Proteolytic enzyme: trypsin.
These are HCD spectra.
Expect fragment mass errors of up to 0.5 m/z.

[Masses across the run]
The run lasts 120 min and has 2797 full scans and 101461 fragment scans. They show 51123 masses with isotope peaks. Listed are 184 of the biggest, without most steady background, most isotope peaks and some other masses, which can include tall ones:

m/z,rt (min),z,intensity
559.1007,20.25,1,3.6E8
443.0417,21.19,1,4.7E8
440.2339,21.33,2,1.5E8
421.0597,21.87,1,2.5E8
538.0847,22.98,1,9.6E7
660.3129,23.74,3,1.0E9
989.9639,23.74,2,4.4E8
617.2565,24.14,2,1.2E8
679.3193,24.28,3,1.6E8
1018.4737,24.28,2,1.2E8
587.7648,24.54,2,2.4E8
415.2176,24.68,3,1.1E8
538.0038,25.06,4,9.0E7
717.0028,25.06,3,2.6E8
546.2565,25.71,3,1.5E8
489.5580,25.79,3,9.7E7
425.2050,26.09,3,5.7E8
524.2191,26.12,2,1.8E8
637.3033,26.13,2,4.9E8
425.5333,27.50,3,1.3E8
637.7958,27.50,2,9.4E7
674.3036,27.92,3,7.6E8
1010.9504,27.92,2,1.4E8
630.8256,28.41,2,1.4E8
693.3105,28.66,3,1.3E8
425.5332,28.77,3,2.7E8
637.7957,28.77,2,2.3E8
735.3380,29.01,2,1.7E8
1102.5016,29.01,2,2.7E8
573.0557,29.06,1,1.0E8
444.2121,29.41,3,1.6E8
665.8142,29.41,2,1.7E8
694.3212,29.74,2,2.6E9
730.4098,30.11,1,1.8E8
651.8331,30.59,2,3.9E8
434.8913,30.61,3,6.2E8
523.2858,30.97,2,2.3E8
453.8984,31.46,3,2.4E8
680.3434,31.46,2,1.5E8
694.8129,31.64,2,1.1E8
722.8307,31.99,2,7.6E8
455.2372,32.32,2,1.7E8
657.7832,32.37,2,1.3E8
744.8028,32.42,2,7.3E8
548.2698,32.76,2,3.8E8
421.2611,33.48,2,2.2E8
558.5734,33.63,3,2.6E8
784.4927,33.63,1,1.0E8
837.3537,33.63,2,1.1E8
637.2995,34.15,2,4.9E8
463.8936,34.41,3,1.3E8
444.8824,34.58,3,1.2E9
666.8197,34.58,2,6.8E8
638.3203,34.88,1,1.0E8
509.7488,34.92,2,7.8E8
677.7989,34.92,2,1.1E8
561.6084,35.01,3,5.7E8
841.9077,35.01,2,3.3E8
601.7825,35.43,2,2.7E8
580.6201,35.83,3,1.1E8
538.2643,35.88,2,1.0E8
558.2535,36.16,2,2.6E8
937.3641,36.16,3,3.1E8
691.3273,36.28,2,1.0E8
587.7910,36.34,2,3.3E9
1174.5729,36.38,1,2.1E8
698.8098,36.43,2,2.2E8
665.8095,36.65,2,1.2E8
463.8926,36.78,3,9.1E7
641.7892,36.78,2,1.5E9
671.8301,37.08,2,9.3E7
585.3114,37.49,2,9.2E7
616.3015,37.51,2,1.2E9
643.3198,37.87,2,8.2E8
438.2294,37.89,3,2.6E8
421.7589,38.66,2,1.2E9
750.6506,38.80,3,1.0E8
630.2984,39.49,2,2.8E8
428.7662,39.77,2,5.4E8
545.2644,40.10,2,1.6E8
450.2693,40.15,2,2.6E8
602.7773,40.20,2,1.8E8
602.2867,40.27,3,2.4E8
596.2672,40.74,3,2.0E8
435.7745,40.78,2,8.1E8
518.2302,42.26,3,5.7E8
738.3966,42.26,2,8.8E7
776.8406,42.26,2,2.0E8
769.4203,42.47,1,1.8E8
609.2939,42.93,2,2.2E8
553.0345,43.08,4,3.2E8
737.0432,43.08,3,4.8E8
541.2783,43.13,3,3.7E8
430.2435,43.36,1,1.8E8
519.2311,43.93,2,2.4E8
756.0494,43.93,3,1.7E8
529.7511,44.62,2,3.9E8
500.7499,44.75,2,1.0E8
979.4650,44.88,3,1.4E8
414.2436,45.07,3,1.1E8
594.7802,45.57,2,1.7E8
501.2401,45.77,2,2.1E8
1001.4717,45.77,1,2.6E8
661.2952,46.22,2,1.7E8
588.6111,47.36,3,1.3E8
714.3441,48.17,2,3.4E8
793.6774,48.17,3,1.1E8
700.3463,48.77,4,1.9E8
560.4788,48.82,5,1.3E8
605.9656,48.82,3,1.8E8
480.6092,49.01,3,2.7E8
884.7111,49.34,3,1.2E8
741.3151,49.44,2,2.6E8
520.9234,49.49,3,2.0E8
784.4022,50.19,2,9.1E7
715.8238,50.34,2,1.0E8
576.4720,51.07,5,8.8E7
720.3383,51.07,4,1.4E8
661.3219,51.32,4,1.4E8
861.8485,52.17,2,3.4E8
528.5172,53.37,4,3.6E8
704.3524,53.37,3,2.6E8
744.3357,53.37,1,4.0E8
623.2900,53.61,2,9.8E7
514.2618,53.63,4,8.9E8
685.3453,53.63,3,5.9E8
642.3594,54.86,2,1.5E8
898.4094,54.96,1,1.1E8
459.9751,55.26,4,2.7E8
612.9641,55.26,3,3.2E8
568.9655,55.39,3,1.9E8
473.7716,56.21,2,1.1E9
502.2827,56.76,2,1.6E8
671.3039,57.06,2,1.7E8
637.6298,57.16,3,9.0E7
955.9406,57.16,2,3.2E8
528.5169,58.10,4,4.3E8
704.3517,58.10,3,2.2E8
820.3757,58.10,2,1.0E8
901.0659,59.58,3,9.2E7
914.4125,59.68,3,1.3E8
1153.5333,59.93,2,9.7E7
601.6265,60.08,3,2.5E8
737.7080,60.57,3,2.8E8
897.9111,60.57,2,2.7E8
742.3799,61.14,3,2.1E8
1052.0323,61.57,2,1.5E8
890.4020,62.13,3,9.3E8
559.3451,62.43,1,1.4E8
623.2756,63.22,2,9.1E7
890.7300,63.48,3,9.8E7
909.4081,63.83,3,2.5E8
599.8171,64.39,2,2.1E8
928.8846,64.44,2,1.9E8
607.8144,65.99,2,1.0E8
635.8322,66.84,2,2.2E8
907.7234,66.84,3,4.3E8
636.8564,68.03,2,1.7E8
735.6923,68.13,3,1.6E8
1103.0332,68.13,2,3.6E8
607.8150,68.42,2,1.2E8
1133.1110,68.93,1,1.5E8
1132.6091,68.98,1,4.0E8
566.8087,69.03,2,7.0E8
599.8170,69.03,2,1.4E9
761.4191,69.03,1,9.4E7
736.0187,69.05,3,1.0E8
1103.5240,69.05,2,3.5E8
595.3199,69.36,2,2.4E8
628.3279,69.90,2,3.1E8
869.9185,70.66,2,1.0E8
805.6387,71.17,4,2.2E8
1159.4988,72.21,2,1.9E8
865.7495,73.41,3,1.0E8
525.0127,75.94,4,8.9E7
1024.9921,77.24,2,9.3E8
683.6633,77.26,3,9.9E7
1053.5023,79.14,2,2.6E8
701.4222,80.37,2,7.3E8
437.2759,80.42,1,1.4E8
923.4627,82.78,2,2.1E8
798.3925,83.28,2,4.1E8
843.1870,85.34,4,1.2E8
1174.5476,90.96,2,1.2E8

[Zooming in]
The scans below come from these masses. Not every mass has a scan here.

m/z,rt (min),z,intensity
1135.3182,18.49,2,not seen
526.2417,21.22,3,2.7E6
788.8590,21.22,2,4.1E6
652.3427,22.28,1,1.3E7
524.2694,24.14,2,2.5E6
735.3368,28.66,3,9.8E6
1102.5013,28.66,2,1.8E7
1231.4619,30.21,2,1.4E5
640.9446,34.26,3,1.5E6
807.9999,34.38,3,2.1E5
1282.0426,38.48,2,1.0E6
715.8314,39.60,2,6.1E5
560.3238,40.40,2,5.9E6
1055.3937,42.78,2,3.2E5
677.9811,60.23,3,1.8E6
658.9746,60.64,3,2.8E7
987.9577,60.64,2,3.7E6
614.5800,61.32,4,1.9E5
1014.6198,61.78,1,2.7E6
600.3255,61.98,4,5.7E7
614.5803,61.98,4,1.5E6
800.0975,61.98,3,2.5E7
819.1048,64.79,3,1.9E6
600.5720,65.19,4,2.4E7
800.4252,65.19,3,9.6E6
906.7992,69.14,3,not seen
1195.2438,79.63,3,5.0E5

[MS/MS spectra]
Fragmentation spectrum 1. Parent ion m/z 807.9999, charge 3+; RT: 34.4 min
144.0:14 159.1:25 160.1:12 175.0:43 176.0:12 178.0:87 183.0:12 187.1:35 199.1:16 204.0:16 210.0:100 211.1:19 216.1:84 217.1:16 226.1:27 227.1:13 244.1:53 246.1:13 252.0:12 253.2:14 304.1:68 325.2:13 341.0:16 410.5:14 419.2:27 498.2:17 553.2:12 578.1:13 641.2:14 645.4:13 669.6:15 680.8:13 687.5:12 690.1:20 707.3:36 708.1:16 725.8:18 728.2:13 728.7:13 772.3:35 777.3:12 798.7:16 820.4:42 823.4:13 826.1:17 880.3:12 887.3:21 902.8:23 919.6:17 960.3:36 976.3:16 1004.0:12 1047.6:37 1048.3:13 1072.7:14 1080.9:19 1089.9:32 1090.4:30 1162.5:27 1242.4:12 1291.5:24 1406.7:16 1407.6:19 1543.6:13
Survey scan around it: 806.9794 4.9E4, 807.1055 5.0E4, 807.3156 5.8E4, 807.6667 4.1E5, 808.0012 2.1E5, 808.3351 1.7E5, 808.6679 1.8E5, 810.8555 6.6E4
First choice: GWGNSDC[Carbamidomethyl]THDEDAGVIC[Carbamidomethyl]KDER picked at isotope +1 - 98%
Fragment annotation:
159.1: immonium W
175.0: y1
210.0: y3^2
216.1: a2
226.1: b2-H2O
244.1: b2
304.1: y2
419.2: y3
669.6: y17^3
707.3: y5
708.1: y5 isotope
772.3: y13^2
777.3: b7
820.4: y6
902.8: y15^2
919.6: y7
960.3: y16^2
1004.0: y17^2
1047.6: y9
1089.9: y19^2
1162.5: y10
1242.4: b11-NH3
1291.5: y11
1406.7: y12
1543.6: y13

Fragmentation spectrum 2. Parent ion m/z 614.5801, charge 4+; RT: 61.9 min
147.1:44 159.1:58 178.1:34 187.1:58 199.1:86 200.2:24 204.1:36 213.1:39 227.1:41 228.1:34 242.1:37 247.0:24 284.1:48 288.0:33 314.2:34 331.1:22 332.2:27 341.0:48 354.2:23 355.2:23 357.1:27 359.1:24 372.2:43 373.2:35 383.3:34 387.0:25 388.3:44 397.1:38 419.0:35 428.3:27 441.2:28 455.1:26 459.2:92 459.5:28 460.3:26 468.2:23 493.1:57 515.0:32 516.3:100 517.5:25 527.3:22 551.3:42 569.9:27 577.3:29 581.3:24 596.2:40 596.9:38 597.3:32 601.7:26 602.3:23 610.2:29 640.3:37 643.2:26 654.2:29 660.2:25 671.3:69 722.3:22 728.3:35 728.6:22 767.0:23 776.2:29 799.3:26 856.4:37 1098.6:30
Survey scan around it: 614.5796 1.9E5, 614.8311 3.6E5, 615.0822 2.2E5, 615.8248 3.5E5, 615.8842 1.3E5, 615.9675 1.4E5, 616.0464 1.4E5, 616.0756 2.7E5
First choice: LLNNKYPDAVATWLKPDPSQK[Carbamidomethyl] - 30%; alternatively [Carbamidomethyl]-LLNNKYPDAVATWLKPDPSQK - 20%; alternatively LLNNKYPD[Carbamidomethyl]AVATWLKPDPSQK - 10%; alternatively LLNNKYPDAVATWLK[Carbamidomethyl]PDPSQK - 5%
Fragment annotation (first sequence):
159.1: immonium W
199.1: a2
204.1: y1
227.1: b2
314.2: y2-H2O
332.2: y2
341.0: b3
419.0: y3
455.1: b4
516.3: y4
517.5: y4 isotope
610.2: precursor-H2O^4
728.3: y6
856.4: y7

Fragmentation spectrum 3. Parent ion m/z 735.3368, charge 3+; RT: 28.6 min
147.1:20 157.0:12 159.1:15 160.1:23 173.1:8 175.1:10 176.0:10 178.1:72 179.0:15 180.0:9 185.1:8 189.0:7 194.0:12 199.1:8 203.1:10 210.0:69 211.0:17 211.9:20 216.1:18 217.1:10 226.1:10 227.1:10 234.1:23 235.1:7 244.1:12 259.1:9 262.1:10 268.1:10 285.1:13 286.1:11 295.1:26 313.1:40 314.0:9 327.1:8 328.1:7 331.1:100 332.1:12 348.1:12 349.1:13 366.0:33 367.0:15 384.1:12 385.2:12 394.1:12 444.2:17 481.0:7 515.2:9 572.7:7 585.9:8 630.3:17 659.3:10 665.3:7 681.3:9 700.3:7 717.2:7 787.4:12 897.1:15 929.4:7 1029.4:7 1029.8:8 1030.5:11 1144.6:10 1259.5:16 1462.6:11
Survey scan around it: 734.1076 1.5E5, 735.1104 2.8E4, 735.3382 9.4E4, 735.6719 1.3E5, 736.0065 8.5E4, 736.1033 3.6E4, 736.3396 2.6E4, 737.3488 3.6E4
First choice: [Gln->pyro-Glu]-QNSVSSEETDDNKQNTLPSK - 99%
Fragment annotation:
147.1: y1
216.1: y2-H2O
226.1: b2
234.1: y2
285.1: a3
295.1: b3-H2O
313.1: b3
331.1: y3
384.1: a4
394.1: b4-H2O or y7^2
444.2: y4
481.0: b5-H2O
515.2: y9^2
572.7: y10^2
630.3: y11^2
659.3: y6
681.3: y12^2
700.3: b13-H2O^2
787.4: y7
897.1: y16^2
1029.8: b19^2
1144.6: y10
1259.5: y11

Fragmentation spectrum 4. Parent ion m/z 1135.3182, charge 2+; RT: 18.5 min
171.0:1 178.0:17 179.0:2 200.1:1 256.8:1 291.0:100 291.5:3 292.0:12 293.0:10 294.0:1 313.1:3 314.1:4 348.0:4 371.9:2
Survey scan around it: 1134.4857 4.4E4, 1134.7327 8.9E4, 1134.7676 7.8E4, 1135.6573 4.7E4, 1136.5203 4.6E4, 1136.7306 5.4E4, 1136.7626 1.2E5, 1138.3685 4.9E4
First choice: not identified

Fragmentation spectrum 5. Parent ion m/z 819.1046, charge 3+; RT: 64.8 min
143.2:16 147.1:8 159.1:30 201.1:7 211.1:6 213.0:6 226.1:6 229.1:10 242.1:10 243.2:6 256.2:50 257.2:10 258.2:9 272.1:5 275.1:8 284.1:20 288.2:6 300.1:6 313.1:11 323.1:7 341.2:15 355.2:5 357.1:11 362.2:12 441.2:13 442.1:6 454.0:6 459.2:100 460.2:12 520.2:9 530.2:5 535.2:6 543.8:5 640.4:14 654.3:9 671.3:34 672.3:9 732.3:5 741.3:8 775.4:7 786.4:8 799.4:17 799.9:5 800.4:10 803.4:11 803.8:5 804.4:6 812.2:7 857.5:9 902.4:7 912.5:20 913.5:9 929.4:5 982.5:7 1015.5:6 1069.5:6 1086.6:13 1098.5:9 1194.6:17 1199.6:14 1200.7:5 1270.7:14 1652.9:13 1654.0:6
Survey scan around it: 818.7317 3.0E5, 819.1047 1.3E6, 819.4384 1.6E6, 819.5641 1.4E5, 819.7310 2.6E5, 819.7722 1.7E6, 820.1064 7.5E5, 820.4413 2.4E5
First choice: [Carbamidomethyl]-LLNNKYPDAVATWLKPDPSQK - 70%
Fragment annotation:
143.2: a1
147.1: y1
159.1: immonium W
256.2: a2
275.1: y2
284.1: b2
362.2: y3
441.2: y4-H2O
459.2: y4
460.2: y4 isotope
543.8: b9^2
640.4: b5
654.3: y6-NH3
671.3: y6
672.3: y6 isotope
775.4: a6
786.4: b6-NH3
799.4: y7
803.4: b6
912.5: y8
913.5: y8 isotope
1015.5: b8
1069.5: b9-NH3
1086.6: b9 or y19^2
1098.5: y9
1199.6: y10
1200.7: y10 isotope
1270.7: y11
1652.9: y15
1654.0: y15 isotope

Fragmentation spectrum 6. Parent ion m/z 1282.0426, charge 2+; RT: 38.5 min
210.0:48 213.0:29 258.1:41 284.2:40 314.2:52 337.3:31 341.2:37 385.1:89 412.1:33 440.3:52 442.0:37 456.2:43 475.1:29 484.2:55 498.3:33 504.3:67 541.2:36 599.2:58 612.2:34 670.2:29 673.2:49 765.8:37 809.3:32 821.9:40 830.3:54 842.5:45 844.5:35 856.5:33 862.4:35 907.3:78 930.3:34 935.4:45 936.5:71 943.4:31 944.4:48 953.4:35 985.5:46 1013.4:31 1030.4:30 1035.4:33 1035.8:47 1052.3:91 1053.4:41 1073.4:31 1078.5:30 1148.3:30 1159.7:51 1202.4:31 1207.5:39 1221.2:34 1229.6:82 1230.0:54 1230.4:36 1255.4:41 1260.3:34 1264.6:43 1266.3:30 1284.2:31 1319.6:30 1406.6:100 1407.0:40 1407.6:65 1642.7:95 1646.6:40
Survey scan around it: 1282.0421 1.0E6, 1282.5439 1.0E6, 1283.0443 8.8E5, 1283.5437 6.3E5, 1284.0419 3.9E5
First choice: TPDAVDGC[Carbamidomethyl]HVSC[Carbamidomethyl]SELM[Carbamidomethyl]ENDIEK - 25%; alternatively TPDAVDGC[Carbamidomethyl]HVSC[Carbamidomethyl]SELME[Carbamidomethyl]NDIEK - 10%
Fragment annotation (first sequence):
314.2: b3
385.1: b4
484.2: b5
504.3: y4
599.2: b6
935.4: y7
953.4: b9
1030.4: y8-H2O or b18^2
1052.3: b10
1053.4: b10 isotope
1264.6: y10

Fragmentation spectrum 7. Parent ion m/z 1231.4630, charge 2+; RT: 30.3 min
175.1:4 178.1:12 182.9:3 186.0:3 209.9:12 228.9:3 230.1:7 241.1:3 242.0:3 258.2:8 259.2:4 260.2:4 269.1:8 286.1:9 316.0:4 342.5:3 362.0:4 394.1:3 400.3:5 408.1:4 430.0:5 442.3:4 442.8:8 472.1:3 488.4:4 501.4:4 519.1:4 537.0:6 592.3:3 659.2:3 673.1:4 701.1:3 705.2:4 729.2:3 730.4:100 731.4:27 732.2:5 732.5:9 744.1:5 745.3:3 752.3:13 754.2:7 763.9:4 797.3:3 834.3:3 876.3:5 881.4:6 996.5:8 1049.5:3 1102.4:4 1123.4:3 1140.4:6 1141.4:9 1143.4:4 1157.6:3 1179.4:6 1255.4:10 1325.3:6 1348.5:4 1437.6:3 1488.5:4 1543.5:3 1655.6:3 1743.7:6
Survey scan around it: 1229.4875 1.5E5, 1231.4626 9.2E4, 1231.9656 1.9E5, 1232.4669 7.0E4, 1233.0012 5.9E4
First choice: WVC[Carbamidomethyl]DGTAEC[Carbamidomethyl]QDGSDESQETC[Carbamidomethyl]K - 99%
Fragment annotation:
258.2: a2
269.1: b2-NH3
286.1: b2
408.1: y3
519.1: y4-H2O
537.0: y4
701.1: b6-H2O
752.3: y6
881.4: y7
996.5: y8
1123.4: y10-NH3
1140.4: y10
1179.4: a10
1255.4: y11
1543.5: y13
1655.6: y14-NH3
1743.7: y15

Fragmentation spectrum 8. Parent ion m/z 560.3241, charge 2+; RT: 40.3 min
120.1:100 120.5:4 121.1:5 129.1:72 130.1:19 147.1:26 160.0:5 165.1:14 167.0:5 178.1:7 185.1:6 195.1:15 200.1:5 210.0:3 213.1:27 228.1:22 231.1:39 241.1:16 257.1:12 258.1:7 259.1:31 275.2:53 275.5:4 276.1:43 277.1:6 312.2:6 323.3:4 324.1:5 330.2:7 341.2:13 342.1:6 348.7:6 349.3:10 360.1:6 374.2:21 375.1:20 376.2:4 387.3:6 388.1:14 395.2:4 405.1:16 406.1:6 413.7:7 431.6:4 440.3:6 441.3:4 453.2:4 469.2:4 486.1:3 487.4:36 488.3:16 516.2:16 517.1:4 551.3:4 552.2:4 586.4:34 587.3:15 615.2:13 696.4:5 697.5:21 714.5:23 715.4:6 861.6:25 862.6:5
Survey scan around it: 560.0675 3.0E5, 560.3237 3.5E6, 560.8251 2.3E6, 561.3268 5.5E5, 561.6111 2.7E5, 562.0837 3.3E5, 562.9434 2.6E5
First choice: EEFQVLVKK - 99%
Fragment annotation:
120.1: immonium F
129.1: y1-H2O
147.1: y1
231.1: a2
241.1: b2-H2O
257.1: y2-H2O
259.1: b2
275.2: y2
374.2: y3
388.1: b3-H2O
406.1: b3
487.4: y4
488.3: y4 isotope
516.2: b4-H2O
551.3: precursor-H2O^2
586.4: y5
587.3: y5 isotope
615.2: b5-H2O
696.4: y6-H2O
697.5: y6-NH3
714.5: y6
715.4: y6 isotope
861.6: y7
862.6: y7 isotope

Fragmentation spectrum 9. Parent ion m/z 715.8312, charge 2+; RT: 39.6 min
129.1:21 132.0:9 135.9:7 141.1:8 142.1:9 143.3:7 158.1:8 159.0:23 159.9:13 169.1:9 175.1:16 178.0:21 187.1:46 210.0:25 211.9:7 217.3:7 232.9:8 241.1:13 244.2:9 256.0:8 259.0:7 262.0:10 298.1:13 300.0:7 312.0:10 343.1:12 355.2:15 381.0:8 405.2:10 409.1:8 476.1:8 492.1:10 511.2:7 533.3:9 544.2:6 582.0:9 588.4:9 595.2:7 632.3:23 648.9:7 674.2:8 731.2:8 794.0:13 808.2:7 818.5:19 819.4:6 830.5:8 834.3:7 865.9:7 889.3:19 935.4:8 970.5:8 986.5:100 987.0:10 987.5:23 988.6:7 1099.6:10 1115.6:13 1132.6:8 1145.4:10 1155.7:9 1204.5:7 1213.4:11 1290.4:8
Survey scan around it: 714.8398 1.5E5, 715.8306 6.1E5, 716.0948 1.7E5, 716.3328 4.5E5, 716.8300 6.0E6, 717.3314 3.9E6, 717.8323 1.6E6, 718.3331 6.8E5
First choice: GEEEPAWVQTER - 99%
Fragment annotation:
158.1: y1-NH3
169.1: b2-H2O
175.1: y1
187.1: b2
298.1: b3-H2O
405.2: y3
533.3: y4
595.2: b6-H2O
632.3: y5
818.5: y6
819.4: y6 isotope
889.3: y7
986.5: y8
1115.6: y9

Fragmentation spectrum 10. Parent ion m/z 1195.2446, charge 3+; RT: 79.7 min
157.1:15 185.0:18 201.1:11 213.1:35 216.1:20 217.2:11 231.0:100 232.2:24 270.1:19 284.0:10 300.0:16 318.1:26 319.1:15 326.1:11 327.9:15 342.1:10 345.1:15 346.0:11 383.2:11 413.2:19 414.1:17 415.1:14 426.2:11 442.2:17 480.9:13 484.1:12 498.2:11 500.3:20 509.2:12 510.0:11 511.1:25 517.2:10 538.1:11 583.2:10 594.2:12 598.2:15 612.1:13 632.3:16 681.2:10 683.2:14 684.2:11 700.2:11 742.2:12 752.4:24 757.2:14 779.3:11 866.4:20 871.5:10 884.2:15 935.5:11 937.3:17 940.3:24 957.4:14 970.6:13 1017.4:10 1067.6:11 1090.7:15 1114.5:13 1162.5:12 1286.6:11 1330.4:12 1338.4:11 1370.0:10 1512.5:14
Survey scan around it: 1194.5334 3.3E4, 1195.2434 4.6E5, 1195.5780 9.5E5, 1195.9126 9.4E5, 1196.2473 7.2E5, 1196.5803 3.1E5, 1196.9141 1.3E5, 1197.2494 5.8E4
First choice: unknown

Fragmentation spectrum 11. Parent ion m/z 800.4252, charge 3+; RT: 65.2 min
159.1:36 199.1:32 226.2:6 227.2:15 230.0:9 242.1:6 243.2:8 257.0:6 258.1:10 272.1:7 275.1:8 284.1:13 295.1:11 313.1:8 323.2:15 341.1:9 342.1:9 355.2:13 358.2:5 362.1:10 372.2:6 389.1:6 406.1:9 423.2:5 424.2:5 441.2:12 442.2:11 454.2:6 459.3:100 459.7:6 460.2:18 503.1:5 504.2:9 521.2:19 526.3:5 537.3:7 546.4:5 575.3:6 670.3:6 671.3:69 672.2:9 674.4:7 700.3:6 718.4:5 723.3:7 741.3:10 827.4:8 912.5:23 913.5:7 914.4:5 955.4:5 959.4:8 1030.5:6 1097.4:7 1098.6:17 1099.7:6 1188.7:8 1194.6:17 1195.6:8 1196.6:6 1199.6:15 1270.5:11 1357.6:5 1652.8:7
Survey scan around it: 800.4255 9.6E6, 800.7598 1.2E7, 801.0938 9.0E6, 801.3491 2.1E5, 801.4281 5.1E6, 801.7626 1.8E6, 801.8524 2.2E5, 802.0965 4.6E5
First choice: LLNN[Deamidated]KYPDAVATWLKPDPSQK - 50%; alternatively LLN[Deamidated]NKYPDAVATWLKPDPSQK - 45%
Fragment annotation (first sequence):
159.1: immonium W
199.1: a2
227.2: b2
230.0: y4^2
258.1: y2-NH3
275.1: y2
313.1: a3
323.2: b3-H2O
341.1: b3
362.1: y3
424.2: y11^3
441.2: y4-H2O
459.3: y4
671.3: y6
672.2: y6 isotope
912.5: y8
959.4: b8
1030.5: b9
1098.6: y9
1099.7: y9 isotope
1199.6: y10
1270.5: y11
1652.8: y15

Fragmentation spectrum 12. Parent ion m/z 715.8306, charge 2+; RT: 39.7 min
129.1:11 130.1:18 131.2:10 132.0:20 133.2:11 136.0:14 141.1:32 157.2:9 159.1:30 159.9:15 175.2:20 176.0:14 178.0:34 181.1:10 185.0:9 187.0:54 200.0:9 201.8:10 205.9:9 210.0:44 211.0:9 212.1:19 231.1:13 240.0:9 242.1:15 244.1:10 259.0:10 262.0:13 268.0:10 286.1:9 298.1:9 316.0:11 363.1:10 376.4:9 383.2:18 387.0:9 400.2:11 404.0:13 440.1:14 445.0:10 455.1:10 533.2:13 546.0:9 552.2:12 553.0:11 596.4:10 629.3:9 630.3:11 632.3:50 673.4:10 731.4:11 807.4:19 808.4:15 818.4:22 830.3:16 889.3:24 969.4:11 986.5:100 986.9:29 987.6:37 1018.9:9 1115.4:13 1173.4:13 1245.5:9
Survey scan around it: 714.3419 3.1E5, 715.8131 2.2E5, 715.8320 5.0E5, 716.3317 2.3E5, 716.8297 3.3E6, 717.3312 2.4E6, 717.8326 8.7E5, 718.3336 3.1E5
The same precursor as scan 9 and at about the same time. Shared peaks include scan 9's b2, y1, y4, y5, y6, y7, y8 and y9.
First choice: GEEEPAWVQTER - 99%
Fragment annotation:
157.2: y1-H2O
175.2: y1
187.0: b2
298.1: b3-H2O
316.0: b3
445.0: b4
533.2: y4
632.3: y5
818.4: y6
889.3: y7
986.5: y8
1115.4: y9

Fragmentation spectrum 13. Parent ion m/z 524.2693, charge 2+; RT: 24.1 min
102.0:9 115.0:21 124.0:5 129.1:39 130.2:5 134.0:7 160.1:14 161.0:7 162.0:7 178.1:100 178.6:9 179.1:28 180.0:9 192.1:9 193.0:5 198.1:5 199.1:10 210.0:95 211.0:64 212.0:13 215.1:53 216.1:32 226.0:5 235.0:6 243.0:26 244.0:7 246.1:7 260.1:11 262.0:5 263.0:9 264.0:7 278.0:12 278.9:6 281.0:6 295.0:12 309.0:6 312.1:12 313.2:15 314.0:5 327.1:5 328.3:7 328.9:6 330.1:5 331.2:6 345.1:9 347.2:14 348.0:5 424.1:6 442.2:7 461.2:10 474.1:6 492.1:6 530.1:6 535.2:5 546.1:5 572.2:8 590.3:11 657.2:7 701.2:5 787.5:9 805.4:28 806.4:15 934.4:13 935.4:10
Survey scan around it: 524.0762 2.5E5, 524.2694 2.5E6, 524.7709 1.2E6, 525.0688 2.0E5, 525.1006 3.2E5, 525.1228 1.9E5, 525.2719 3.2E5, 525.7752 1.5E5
First choice: IESQENSKL - 99%
Fragment annotation:
115.0: y1-NH3
215.1: a2
243.0: b2
260.1: y2
312.1: b3-H2O
347.2: y3
461.2: y4
572.2: y5-H2O
590.3: y5
701.2: b6
805.4: y7
806.4: y7 isotope
934.4: y8
935.4: y8 isotope

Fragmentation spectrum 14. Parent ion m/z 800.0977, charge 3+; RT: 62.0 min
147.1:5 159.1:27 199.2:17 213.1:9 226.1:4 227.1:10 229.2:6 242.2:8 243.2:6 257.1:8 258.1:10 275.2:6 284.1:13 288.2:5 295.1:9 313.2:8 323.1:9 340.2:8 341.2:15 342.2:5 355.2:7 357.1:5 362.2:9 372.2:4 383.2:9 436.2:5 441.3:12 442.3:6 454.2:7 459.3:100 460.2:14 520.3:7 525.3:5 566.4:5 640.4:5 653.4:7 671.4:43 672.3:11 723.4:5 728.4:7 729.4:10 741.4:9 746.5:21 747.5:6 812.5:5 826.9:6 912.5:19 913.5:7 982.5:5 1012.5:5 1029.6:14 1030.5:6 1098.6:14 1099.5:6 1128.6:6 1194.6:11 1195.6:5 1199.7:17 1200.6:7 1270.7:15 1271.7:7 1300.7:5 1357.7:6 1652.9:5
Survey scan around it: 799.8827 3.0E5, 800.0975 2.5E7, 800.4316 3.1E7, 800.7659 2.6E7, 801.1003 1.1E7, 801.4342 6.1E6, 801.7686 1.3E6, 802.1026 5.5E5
First choice: LLNNKYPDAVATWLKPDPSQK - 99%
Fragment annotation:
147.1: y1
159.1: immonium W
199.2: a2
227.1: b2
257.1: y2-H2O
258.1: y2-NH3
275.2: y2
313.2: a3
323.1: b3-H2O
341.2: b3
362.2: y3
441.3: y4-H2O
459.3: y4
460.2: y4 isotope
566.4: b5-NH3
653.4: y6-H2O
671.4: y6
672.3: y6 isotope
728.4: b6-H2O
729.4: b6-NH3
746.5: b6
747.5: b6 isotope
826.9: y15^2
912.5: y8
913.5: y8 isotope
1012.5: b9-NH3
1029.6: b9 or y18^2
1098.6: y9
1099.5: y9 isotope
1128.6: b10
1199.7: y10 or b11
1270.7: y11
1271.7: y11 isotope
1300.7: b12
1652.9: y15

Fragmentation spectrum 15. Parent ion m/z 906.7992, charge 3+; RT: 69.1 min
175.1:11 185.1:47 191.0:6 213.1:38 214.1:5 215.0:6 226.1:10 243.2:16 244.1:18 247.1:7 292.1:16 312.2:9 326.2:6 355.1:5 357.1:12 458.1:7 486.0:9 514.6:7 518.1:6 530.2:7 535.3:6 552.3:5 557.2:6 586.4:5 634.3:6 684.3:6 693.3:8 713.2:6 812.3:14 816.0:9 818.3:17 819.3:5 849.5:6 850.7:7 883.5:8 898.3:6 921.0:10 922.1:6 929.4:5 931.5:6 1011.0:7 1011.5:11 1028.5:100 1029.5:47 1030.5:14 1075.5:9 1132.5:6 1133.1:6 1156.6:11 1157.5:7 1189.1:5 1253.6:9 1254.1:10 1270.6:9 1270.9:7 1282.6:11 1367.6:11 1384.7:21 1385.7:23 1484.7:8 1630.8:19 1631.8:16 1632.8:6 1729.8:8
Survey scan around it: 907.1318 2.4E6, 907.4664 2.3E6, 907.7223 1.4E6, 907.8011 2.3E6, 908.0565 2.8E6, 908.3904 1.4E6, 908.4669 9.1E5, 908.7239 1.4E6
First choice: LVLENEYQVFVNNKPIC[Carbamidomethyl]QFAHR - 99%
Fragment annotation:
175.1: y1
185.1: a2
213.1: b2
312.2: y2
326.2: b3
530.2: y4
552.3: b5-NH3
693.3: y11^2
816.0: y13^2
818.3: y6
819.3: y6 isotope
929.4: y15^2
931.5: y7
1011.0: y16^2
1028.5: y8
1029.5: y8 isotope
1075.5: y17^2
1132.5: y18^2
1156.6: y9
1157.5: y9 isotope
1254.1: y20^2
1270.6: y10
1367.6: y11-NH3
1384.7: y11
1630.8: y13
1631.8: y13 isotope
1729.8: y14

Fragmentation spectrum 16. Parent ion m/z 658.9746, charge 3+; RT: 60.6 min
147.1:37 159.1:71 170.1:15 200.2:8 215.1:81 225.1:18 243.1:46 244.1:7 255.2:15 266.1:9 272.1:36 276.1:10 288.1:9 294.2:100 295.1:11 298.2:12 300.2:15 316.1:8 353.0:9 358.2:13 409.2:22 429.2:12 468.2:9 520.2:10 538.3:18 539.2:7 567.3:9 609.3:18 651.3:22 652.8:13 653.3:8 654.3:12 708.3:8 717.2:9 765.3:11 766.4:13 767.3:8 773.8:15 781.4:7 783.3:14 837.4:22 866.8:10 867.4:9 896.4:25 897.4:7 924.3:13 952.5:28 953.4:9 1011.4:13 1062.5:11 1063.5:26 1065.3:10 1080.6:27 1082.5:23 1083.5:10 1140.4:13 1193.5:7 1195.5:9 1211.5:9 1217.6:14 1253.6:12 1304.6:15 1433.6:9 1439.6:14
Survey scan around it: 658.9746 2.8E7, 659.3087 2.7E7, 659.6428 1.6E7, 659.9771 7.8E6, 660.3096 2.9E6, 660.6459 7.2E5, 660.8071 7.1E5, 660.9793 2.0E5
First choice: IEWLESHQDADIEDFK - 99%
Fragment annotation:
147.1: y1
159.1: immonium W
215.1: a2
225.1: b2-H2O
243.1: b2
272.1: b4^2
276.1: y2-H2O
294.2: y2
409.2: y3
429.2: b3
520.2: y4-H2O
538.3: y4
539.2: y4 isotope
609.3: y10^2
651.3: y5
652.8: y11^2
708.3: y12-H2O^2
717.2: y12^2
766.4: y6
773.8: y13^2
837.4: y7
866.8: y14^2
952.5: y8
953.4: y8 isotope
1063.5: y9-NH3
1080.6: y9
1217.6: y10
1304.6: y11
1433.6: y12

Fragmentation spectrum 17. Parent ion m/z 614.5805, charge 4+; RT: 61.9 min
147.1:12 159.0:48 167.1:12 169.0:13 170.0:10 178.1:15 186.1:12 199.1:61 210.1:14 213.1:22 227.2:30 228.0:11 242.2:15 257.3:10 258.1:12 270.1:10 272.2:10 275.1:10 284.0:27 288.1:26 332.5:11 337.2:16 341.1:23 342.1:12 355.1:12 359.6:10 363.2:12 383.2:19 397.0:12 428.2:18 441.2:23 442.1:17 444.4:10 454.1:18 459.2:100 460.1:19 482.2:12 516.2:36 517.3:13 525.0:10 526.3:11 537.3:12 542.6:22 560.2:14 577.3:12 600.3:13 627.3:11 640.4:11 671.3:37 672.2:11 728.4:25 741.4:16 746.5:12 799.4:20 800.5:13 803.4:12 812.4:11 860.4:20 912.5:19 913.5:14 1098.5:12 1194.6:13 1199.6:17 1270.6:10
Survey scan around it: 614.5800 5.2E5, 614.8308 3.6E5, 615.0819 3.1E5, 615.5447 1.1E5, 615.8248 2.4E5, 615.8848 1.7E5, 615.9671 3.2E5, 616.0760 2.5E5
First choice: [Carbamidomethyl]-LLNNKYPDAVATWLKPDPSQK - 25%; alternatively LLNNKYPD[Carbamidomethyl]AVATWLKPDPSQK - 20%; alternatively LLNNK[Carbamidomethyl]YPDAVATWLKPDPSQK - 15%
Fragment annotation (first sequence):
147.1: y1
159.0: immonium W
258.1: y2-NH3
275.1: y2
441.2: y4-H2O
459.2: y4
460.1: y4 isotope
600.3: y10^2
640.4: b5
671.3: y6
672.2: y6 isotope
799.4: y7
800.5: y7 isotope
803.4: b6
912.5: y8
913.5: y8 isotope
1098.5: y9
1199.6: y10
1270.6: y11

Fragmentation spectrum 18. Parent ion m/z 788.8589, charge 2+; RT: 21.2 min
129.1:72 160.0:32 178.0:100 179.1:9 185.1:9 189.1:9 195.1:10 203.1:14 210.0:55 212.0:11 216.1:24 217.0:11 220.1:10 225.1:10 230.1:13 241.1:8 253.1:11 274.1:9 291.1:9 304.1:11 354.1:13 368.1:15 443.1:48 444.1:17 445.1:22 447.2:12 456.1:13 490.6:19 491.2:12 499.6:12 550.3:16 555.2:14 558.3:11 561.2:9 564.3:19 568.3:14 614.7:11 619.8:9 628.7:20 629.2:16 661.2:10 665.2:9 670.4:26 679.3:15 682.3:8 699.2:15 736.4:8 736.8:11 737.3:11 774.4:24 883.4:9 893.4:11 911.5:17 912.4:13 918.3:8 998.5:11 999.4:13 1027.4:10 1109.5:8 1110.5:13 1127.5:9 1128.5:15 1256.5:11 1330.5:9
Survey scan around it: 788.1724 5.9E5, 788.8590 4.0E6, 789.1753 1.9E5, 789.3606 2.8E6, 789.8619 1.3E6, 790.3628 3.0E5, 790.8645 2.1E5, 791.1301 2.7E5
First choice: KTSQLTDHSEETNS - 99%
Fragment annotation:
203.1: y2-NH3
212.0: b2-H2O
220.1: y2
230.1: b2
304.1: y3-NH3
445.1: b4
558.3: b5
561.2: y5-H2O
736.4: b13^2
774.4: b7
893.4: b8-H2O
911.5: b8
918.3: y8
998.5: b9
1109.5: b10-H2O
1110.5: b10-NH3
1127.5: b10
1256.5: b11
1330.5: y12-NH3

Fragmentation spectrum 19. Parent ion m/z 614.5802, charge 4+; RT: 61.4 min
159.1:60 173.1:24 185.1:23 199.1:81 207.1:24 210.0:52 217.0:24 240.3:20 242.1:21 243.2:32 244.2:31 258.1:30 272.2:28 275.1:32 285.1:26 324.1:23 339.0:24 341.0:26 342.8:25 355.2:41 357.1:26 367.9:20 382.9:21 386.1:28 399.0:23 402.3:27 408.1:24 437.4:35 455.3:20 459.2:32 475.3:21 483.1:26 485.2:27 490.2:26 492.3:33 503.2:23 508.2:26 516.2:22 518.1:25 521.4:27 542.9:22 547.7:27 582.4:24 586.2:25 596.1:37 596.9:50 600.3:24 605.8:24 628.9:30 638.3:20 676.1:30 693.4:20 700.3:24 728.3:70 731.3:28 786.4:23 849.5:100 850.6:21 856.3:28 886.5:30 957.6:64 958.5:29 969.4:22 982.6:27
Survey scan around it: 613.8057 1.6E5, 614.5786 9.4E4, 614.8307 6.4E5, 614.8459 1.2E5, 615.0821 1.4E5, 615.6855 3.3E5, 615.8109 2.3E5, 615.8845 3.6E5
Relative to scan 14, this peptide measures about 57.02 Da heavier. Recurring here: scan 14's y2 and y4. Moved by the same mass: that scan's y6 to 728.3, y8 to 969.4.
First choice: LLNNKYPDAVATWLKPD[Carbamidomethyl]PSQK - 70%
Fragment annotation:
159.1: immonium W
199.1: a2
258.1: y2-NH3
275.1: y2
324.1: b3-NH3
455.3: b4
459.2: y4
600.3: b11^2
628.9: y10^2
728.3: y6
969.4: y8

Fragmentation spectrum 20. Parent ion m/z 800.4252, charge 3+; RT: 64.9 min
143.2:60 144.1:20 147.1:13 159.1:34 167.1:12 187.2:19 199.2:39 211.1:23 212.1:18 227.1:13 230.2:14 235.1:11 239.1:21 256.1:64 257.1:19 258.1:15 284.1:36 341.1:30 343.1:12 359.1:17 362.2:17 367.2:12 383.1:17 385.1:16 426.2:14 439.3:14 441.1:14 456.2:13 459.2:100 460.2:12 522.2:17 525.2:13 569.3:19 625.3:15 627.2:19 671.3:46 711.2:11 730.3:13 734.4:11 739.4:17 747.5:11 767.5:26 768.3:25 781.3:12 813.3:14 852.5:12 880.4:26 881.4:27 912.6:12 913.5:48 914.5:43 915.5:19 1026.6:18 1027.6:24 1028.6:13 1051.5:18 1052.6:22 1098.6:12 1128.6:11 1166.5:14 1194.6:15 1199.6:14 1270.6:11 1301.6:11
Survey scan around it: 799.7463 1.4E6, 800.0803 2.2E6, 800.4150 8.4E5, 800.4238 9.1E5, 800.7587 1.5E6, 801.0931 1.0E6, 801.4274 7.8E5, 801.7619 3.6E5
Relative to scan 14, the neutral mass is about 0.98 Da heavier. Shared peaks include that scan's b3, y1, y3, y4, y6, y8, y9 and y11.
First choice: LLNN[Deamidated]KYPDAVATWLKPDPSQK - 85%; alternatively LLN[Deamidated]NKYPDAVATWLKPDPSQK - 10%
Fragment annotation (first sequence):
147.1: y1
159.1: immonium W
199.2: a2
227.1: b2
230.2: y4^2
341.1: b3
362.2: y3
439.3: b4-NH3
441.1: y4-H2O
456.2: b4
459.2: y4
460.2: y4 isotope
671.3: y6
730.3: b6-NH3
747.5: b6
781.3: y7-H2O
912.6: y8
913.5: b16^2
1098.6: y9
1199.6: y10
1270.6: y11
1301.6: b12

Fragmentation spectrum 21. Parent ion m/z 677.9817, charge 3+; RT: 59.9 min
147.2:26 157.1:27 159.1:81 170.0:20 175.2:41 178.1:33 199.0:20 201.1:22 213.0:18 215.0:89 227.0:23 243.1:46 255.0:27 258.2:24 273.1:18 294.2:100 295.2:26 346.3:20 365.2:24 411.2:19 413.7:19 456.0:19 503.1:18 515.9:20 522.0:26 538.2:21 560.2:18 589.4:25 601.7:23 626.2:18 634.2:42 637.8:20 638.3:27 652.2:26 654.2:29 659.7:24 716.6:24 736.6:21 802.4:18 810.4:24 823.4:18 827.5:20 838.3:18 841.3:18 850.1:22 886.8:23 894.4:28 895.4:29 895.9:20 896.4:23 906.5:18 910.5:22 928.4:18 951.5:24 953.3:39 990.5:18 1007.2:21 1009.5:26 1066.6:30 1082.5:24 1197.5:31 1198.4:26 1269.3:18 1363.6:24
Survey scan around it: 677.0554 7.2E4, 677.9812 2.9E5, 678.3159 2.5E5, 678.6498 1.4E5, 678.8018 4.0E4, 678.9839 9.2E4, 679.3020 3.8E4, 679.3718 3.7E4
Against scan 16, this peptide measures about 57.02 Da heavier. The peaks in common include scan 16's b2, y1, y2 and y4. Shifted by that mass, divided by the ion's charge: scan 16's y6 to 823.4, y7 to 894.4, y8 to 1009.5, y10^2 to 638.3, y13^2 to 802.4.
First choice: IEWLESHQDAD[Carbamidomethyl]IEDFK - 60%; alternatively IEWLESHQDADIED[Carbamidomethyl]FK - 5%; alternatively IEWLESHQDADIE[Carbamidomethyl]DFK - 5%
Fragment annotation (first sequence):
147.2: y1
159.1: immonium W
215.0: a2 or b3^2
243.1: b2
294.2: y2
411.2: b3-H2O
538.2: y4
638.3: y10^2
802.4: y13^2
823.4: y6
894.4: y7
895.9: y14^2
1009.5: y8

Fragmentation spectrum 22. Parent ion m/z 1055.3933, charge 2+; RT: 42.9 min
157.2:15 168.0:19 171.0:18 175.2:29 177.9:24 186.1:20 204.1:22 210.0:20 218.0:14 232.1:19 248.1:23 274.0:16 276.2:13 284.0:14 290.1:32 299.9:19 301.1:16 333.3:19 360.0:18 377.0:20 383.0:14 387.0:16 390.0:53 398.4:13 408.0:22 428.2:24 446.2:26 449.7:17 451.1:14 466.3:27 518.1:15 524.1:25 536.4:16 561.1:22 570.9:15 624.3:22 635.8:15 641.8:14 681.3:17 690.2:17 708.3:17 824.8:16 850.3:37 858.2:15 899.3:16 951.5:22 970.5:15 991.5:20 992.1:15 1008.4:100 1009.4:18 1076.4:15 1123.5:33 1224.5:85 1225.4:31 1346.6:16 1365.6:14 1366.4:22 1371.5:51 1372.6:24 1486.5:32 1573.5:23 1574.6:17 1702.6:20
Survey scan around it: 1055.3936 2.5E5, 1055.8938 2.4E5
First choice: C[Carbamidomethyl]SC[Carbamidomethyl]ESDFTDGTC[Carbamidomethyl]EDLTGR - 99%
Fragment annotation:
157.2: y1-H2O
175.2: y1
232.1: y2
248.1: b2
333.3: y3
390.0: b3-H2O
408.0: b3
428.2: y4-H2O
446.2: y4
561.1: y5
624.3: b5
690.2: y6
850.3: y7
858.2: a7
951.5: y8
1008.4: y9
1009.4: y9 isotope
1123.5: y10
1224.5: y11
1225.4: y11 isotope
1371.5: y12
1372.6: y12 isotope
1486.5: y13
1573.5: y14
1574.6: y14 isotope
1702.6: y15

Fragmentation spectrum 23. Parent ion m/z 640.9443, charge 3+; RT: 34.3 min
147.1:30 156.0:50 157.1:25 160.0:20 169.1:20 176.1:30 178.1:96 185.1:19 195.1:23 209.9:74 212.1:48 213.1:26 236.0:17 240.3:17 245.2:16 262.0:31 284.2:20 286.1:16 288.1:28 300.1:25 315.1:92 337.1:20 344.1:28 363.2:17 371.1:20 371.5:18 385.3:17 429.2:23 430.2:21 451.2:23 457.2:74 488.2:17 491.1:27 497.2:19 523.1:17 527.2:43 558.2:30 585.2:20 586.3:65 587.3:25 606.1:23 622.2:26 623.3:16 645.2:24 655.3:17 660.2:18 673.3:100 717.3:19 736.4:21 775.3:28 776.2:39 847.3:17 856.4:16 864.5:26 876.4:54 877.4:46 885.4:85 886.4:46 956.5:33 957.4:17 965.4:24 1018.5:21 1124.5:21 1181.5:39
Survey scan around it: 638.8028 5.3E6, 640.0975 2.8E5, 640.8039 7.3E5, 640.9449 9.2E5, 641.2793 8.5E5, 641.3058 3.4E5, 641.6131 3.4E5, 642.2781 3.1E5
First choice: RSNVESPDATEEDFTSH - 99%
Fragment annotation:
156.0: y1
337.1: b6^2
344.1: y3
457.2: b4
491.1: y4
586.3: b5
587.3: b5 isotope
606.1: y5
655.3: b6-H2O
673.3: b6
717.3: y6-H2O
885.4: b8
886.4: b8 isotope
956.5: b9
957.4: b9 isotope
965.4: y8

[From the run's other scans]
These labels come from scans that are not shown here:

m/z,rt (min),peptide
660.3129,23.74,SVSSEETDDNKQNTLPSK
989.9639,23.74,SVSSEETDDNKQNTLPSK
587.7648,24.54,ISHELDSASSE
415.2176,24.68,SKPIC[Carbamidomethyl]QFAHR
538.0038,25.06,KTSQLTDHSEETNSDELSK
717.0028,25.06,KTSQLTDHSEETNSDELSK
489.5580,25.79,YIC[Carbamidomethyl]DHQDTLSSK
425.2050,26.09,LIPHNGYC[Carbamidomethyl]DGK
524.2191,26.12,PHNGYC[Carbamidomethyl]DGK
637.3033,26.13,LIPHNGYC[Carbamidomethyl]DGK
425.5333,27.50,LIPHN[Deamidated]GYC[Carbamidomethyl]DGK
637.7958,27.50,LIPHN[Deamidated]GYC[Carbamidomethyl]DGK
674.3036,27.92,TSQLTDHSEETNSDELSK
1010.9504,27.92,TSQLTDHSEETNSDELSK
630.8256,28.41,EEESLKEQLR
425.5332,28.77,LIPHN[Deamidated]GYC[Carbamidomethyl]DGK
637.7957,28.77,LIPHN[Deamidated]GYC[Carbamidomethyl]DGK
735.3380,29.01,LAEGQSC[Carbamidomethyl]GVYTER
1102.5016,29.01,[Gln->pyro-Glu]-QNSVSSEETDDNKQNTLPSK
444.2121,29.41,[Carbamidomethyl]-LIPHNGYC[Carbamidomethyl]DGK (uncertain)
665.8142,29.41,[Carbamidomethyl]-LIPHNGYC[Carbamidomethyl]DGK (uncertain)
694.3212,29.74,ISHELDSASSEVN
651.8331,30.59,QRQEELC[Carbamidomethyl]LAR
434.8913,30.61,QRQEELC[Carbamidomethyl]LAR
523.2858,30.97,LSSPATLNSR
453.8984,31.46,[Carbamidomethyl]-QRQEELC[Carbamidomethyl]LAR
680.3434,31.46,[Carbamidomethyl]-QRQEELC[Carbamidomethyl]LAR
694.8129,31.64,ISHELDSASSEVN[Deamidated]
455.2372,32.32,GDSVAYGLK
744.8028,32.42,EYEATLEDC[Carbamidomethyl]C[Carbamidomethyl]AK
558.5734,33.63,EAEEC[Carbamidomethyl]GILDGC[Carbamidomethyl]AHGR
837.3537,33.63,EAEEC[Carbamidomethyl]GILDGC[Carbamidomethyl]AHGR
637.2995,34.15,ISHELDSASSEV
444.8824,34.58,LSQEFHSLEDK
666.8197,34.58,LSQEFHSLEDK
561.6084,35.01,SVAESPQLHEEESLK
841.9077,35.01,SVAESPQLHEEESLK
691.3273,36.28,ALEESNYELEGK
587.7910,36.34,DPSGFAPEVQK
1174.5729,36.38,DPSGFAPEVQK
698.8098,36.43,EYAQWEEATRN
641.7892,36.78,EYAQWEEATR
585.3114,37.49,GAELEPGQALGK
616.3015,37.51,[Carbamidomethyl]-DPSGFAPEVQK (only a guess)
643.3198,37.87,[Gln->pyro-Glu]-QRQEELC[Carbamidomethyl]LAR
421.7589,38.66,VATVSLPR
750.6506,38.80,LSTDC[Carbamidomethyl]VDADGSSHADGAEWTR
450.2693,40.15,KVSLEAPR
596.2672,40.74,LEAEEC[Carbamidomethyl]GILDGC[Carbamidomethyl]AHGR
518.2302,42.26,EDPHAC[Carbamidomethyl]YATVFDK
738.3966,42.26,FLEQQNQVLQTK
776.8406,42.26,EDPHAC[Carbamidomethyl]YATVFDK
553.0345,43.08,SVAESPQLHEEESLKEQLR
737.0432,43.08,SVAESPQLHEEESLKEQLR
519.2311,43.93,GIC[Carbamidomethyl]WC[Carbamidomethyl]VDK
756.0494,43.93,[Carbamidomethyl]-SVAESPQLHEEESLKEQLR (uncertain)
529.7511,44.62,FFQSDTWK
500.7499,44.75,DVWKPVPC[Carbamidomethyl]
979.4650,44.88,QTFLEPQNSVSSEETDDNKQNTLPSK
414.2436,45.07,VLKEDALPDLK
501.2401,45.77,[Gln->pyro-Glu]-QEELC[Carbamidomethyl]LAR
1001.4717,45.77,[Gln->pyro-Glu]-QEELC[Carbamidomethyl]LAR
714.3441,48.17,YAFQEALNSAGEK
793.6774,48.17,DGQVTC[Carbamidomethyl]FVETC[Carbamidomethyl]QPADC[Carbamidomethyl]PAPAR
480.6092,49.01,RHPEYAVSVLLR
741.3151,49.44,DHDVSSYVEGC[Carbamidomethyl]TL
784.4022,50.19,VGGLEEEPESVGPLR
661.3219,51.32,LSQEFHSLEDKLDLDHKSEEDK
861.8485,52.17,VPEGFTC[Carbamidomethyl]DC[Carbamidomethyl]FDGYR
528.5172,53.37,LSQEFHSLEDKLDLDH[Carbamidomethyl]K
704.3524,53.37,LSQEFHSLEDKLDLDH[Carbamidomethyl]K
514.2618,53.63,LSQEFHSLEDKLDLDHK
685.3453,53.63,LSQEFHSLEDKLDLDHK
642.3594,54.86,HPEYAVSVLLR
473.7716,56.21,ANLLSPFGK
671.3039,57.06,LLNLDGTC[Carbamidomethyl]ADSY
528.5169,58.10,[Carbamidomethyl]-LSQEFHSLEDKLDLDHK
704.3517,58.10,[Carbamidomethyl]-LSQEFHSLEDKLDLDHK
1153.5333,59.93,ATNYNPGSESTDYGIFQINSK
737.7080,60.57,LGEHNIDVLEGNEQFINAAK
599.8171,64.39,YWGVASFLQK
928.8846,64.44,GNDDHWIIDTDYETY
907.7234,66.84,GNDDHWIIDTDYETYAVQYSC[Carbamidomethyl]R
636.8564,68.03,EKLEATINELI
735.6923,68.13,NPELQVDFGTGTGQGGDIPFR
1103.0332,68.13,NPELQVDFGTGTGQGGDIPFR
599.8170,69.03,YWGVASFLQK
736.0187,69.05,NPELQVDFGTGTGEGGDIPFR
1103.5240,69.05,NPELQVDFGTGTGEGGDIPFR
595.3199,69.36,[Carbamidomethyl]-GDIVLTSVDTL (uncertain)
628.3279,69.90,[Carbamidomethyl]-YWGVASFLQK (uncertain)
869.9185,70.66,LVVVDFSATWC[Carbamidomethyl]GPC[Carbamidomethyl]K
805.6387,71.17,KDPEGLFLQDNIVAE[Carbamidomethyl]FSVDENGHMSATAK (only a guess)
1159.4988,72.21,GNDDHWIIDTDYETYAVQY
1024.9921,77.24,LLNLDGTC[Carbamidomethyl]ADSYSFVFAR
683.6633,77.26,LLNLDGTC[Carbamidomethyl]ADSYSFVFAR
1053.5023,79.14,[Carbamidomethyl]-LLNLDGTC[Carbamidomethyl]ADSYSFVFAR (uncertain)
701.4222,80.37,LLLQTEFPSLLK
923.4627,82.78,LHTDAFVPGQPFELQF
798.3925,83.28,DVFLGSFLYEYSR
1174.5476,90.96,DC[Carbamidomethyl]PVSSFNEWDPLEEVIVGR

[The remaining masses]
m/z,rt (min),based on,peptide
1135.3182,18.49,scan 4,no label
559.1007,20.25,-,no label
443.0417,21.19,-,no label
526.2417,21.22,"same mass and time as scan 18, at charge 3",KTSQLTDHSEETNS
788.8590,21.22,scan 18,KTSQLTDHSEETNS
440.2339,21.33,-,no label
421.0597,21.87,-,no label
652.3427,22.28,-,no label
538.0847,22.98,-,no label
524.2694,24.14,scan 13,IESQENSKL
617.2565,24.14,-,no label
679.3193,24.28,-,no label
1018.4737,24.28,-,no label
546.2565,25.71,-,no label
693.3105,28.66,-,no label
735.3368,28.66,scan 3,[Gln->pyro-Glu]-QNSVSSEETDDNKQNTLPSK
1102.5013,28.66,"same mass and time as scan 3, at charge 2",[Gln->pyro-Glu]-QNSVSSEETDDNKQNTLPSK
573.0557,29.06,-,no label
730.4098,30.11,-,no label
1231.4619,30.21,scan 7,WVC[Carbamidomethyl]DGTAEC[Carbamidomethyl]QDGSDESQETC[Carbamidomethyl]K
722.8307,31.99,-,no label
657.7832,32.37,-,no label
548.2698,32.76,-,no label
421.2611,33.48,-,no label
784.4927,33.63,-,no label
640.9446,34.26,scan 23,RSNVESPDATEEDFTSH
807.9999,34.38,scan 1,GWGNSDC[Carbamidomethyl]THDEDAGVIC[Carbamidomethyl]KDER picked at isotope +1
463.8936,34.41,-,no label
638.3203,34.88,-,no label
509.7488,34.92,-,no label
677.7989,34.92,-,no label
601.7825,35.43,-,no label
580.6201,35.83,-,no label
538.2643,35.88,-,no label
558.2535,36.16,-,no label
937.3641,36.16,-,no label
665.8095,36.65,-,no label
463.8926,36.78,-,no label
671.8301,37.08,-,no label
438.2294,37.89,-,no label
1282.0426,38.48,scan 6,TPDAVDGC[Carbamidomethyl]HVSC[Carbamidomethyl]SELM[Carbamidomethyl]ENDIEK (only a guess)
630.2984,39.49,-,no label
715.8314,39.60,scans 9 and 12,GEEEPAWVQTER
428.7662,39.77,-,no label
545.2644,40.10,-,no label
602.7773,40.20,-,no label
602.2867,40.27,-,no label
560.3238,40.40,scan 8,EEFQVLVKK
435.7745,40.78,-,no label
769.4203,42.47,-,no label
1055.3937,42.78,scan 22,C[Carbamidomethyl]SC[Carbamidomethyl]ESDFTDGTC[Carbamidomethyl]EDLTGR
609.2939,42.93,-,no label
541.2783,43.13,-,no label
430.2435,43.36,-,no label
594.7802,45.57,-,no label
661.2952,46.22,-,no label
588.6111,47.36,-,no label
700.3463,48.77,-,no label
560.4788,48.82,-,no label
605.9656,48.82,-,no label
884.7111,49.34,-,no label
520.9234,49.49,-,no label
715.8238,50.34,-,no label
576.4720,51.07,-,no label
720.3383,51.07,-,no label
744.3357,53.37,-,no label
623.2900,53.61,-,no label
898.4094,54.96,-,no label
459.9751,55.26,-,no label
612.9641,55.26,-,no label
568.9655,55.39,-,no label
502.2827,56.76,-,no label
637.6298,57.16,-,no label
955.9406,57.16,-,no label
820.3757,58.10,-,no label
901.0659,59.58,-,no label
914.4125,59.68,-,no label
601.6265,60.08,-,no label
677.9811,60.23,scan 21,IEWLESHQDAD[Carbamidomethyl]IEDFK (uncertain)
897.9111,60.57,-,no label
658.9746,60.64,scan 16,IEWLESHQDADIEDFK
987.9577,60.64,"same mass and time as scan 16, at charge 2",IEWLESHQDADIEDFK
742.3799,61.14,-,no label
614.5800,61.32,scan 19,LLNNKYPDAVATWLKPD[Carbamidomethyl]PSQK (uncertain)
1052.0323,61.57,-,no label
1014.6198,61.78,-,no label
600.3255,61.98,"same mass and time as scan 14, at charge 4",LLNNKYPDAVATWLKPDPSQK
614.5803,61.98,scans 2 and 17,LLNNKYPDAVATWLKPDPSQK[Carbamidomethyl] (only a guess)
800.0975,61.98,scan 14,LLNNKYPDAVATWLKPDPSQK
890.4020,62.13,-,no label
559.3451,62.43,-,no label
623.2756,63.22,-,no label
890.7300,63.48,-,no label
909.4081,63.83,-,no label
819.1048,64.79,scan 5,[Carbamidomethyl]-LLNNKYPDAVATWLKPDPSQK (uncertain)
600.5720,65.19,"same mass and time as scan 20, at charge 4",LLNN[Deamidated]KYPDAVATWLKPDPSQK (site uncertain)
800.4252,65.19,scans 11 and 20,LLNN[Deamidated]KYPDAVATWLKPDPSQK (site uncertain)
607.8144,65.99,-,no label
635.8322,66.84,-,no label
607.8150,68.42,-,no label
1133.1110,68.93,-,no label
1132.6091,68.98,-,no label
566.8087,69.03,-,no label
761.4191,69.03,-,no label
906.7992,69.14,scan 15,LVLENEYQVFVNNKPIC[Carbamidomethyl]QFAHR
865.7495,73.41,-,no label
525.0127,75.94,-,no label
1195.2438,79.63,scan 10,no label
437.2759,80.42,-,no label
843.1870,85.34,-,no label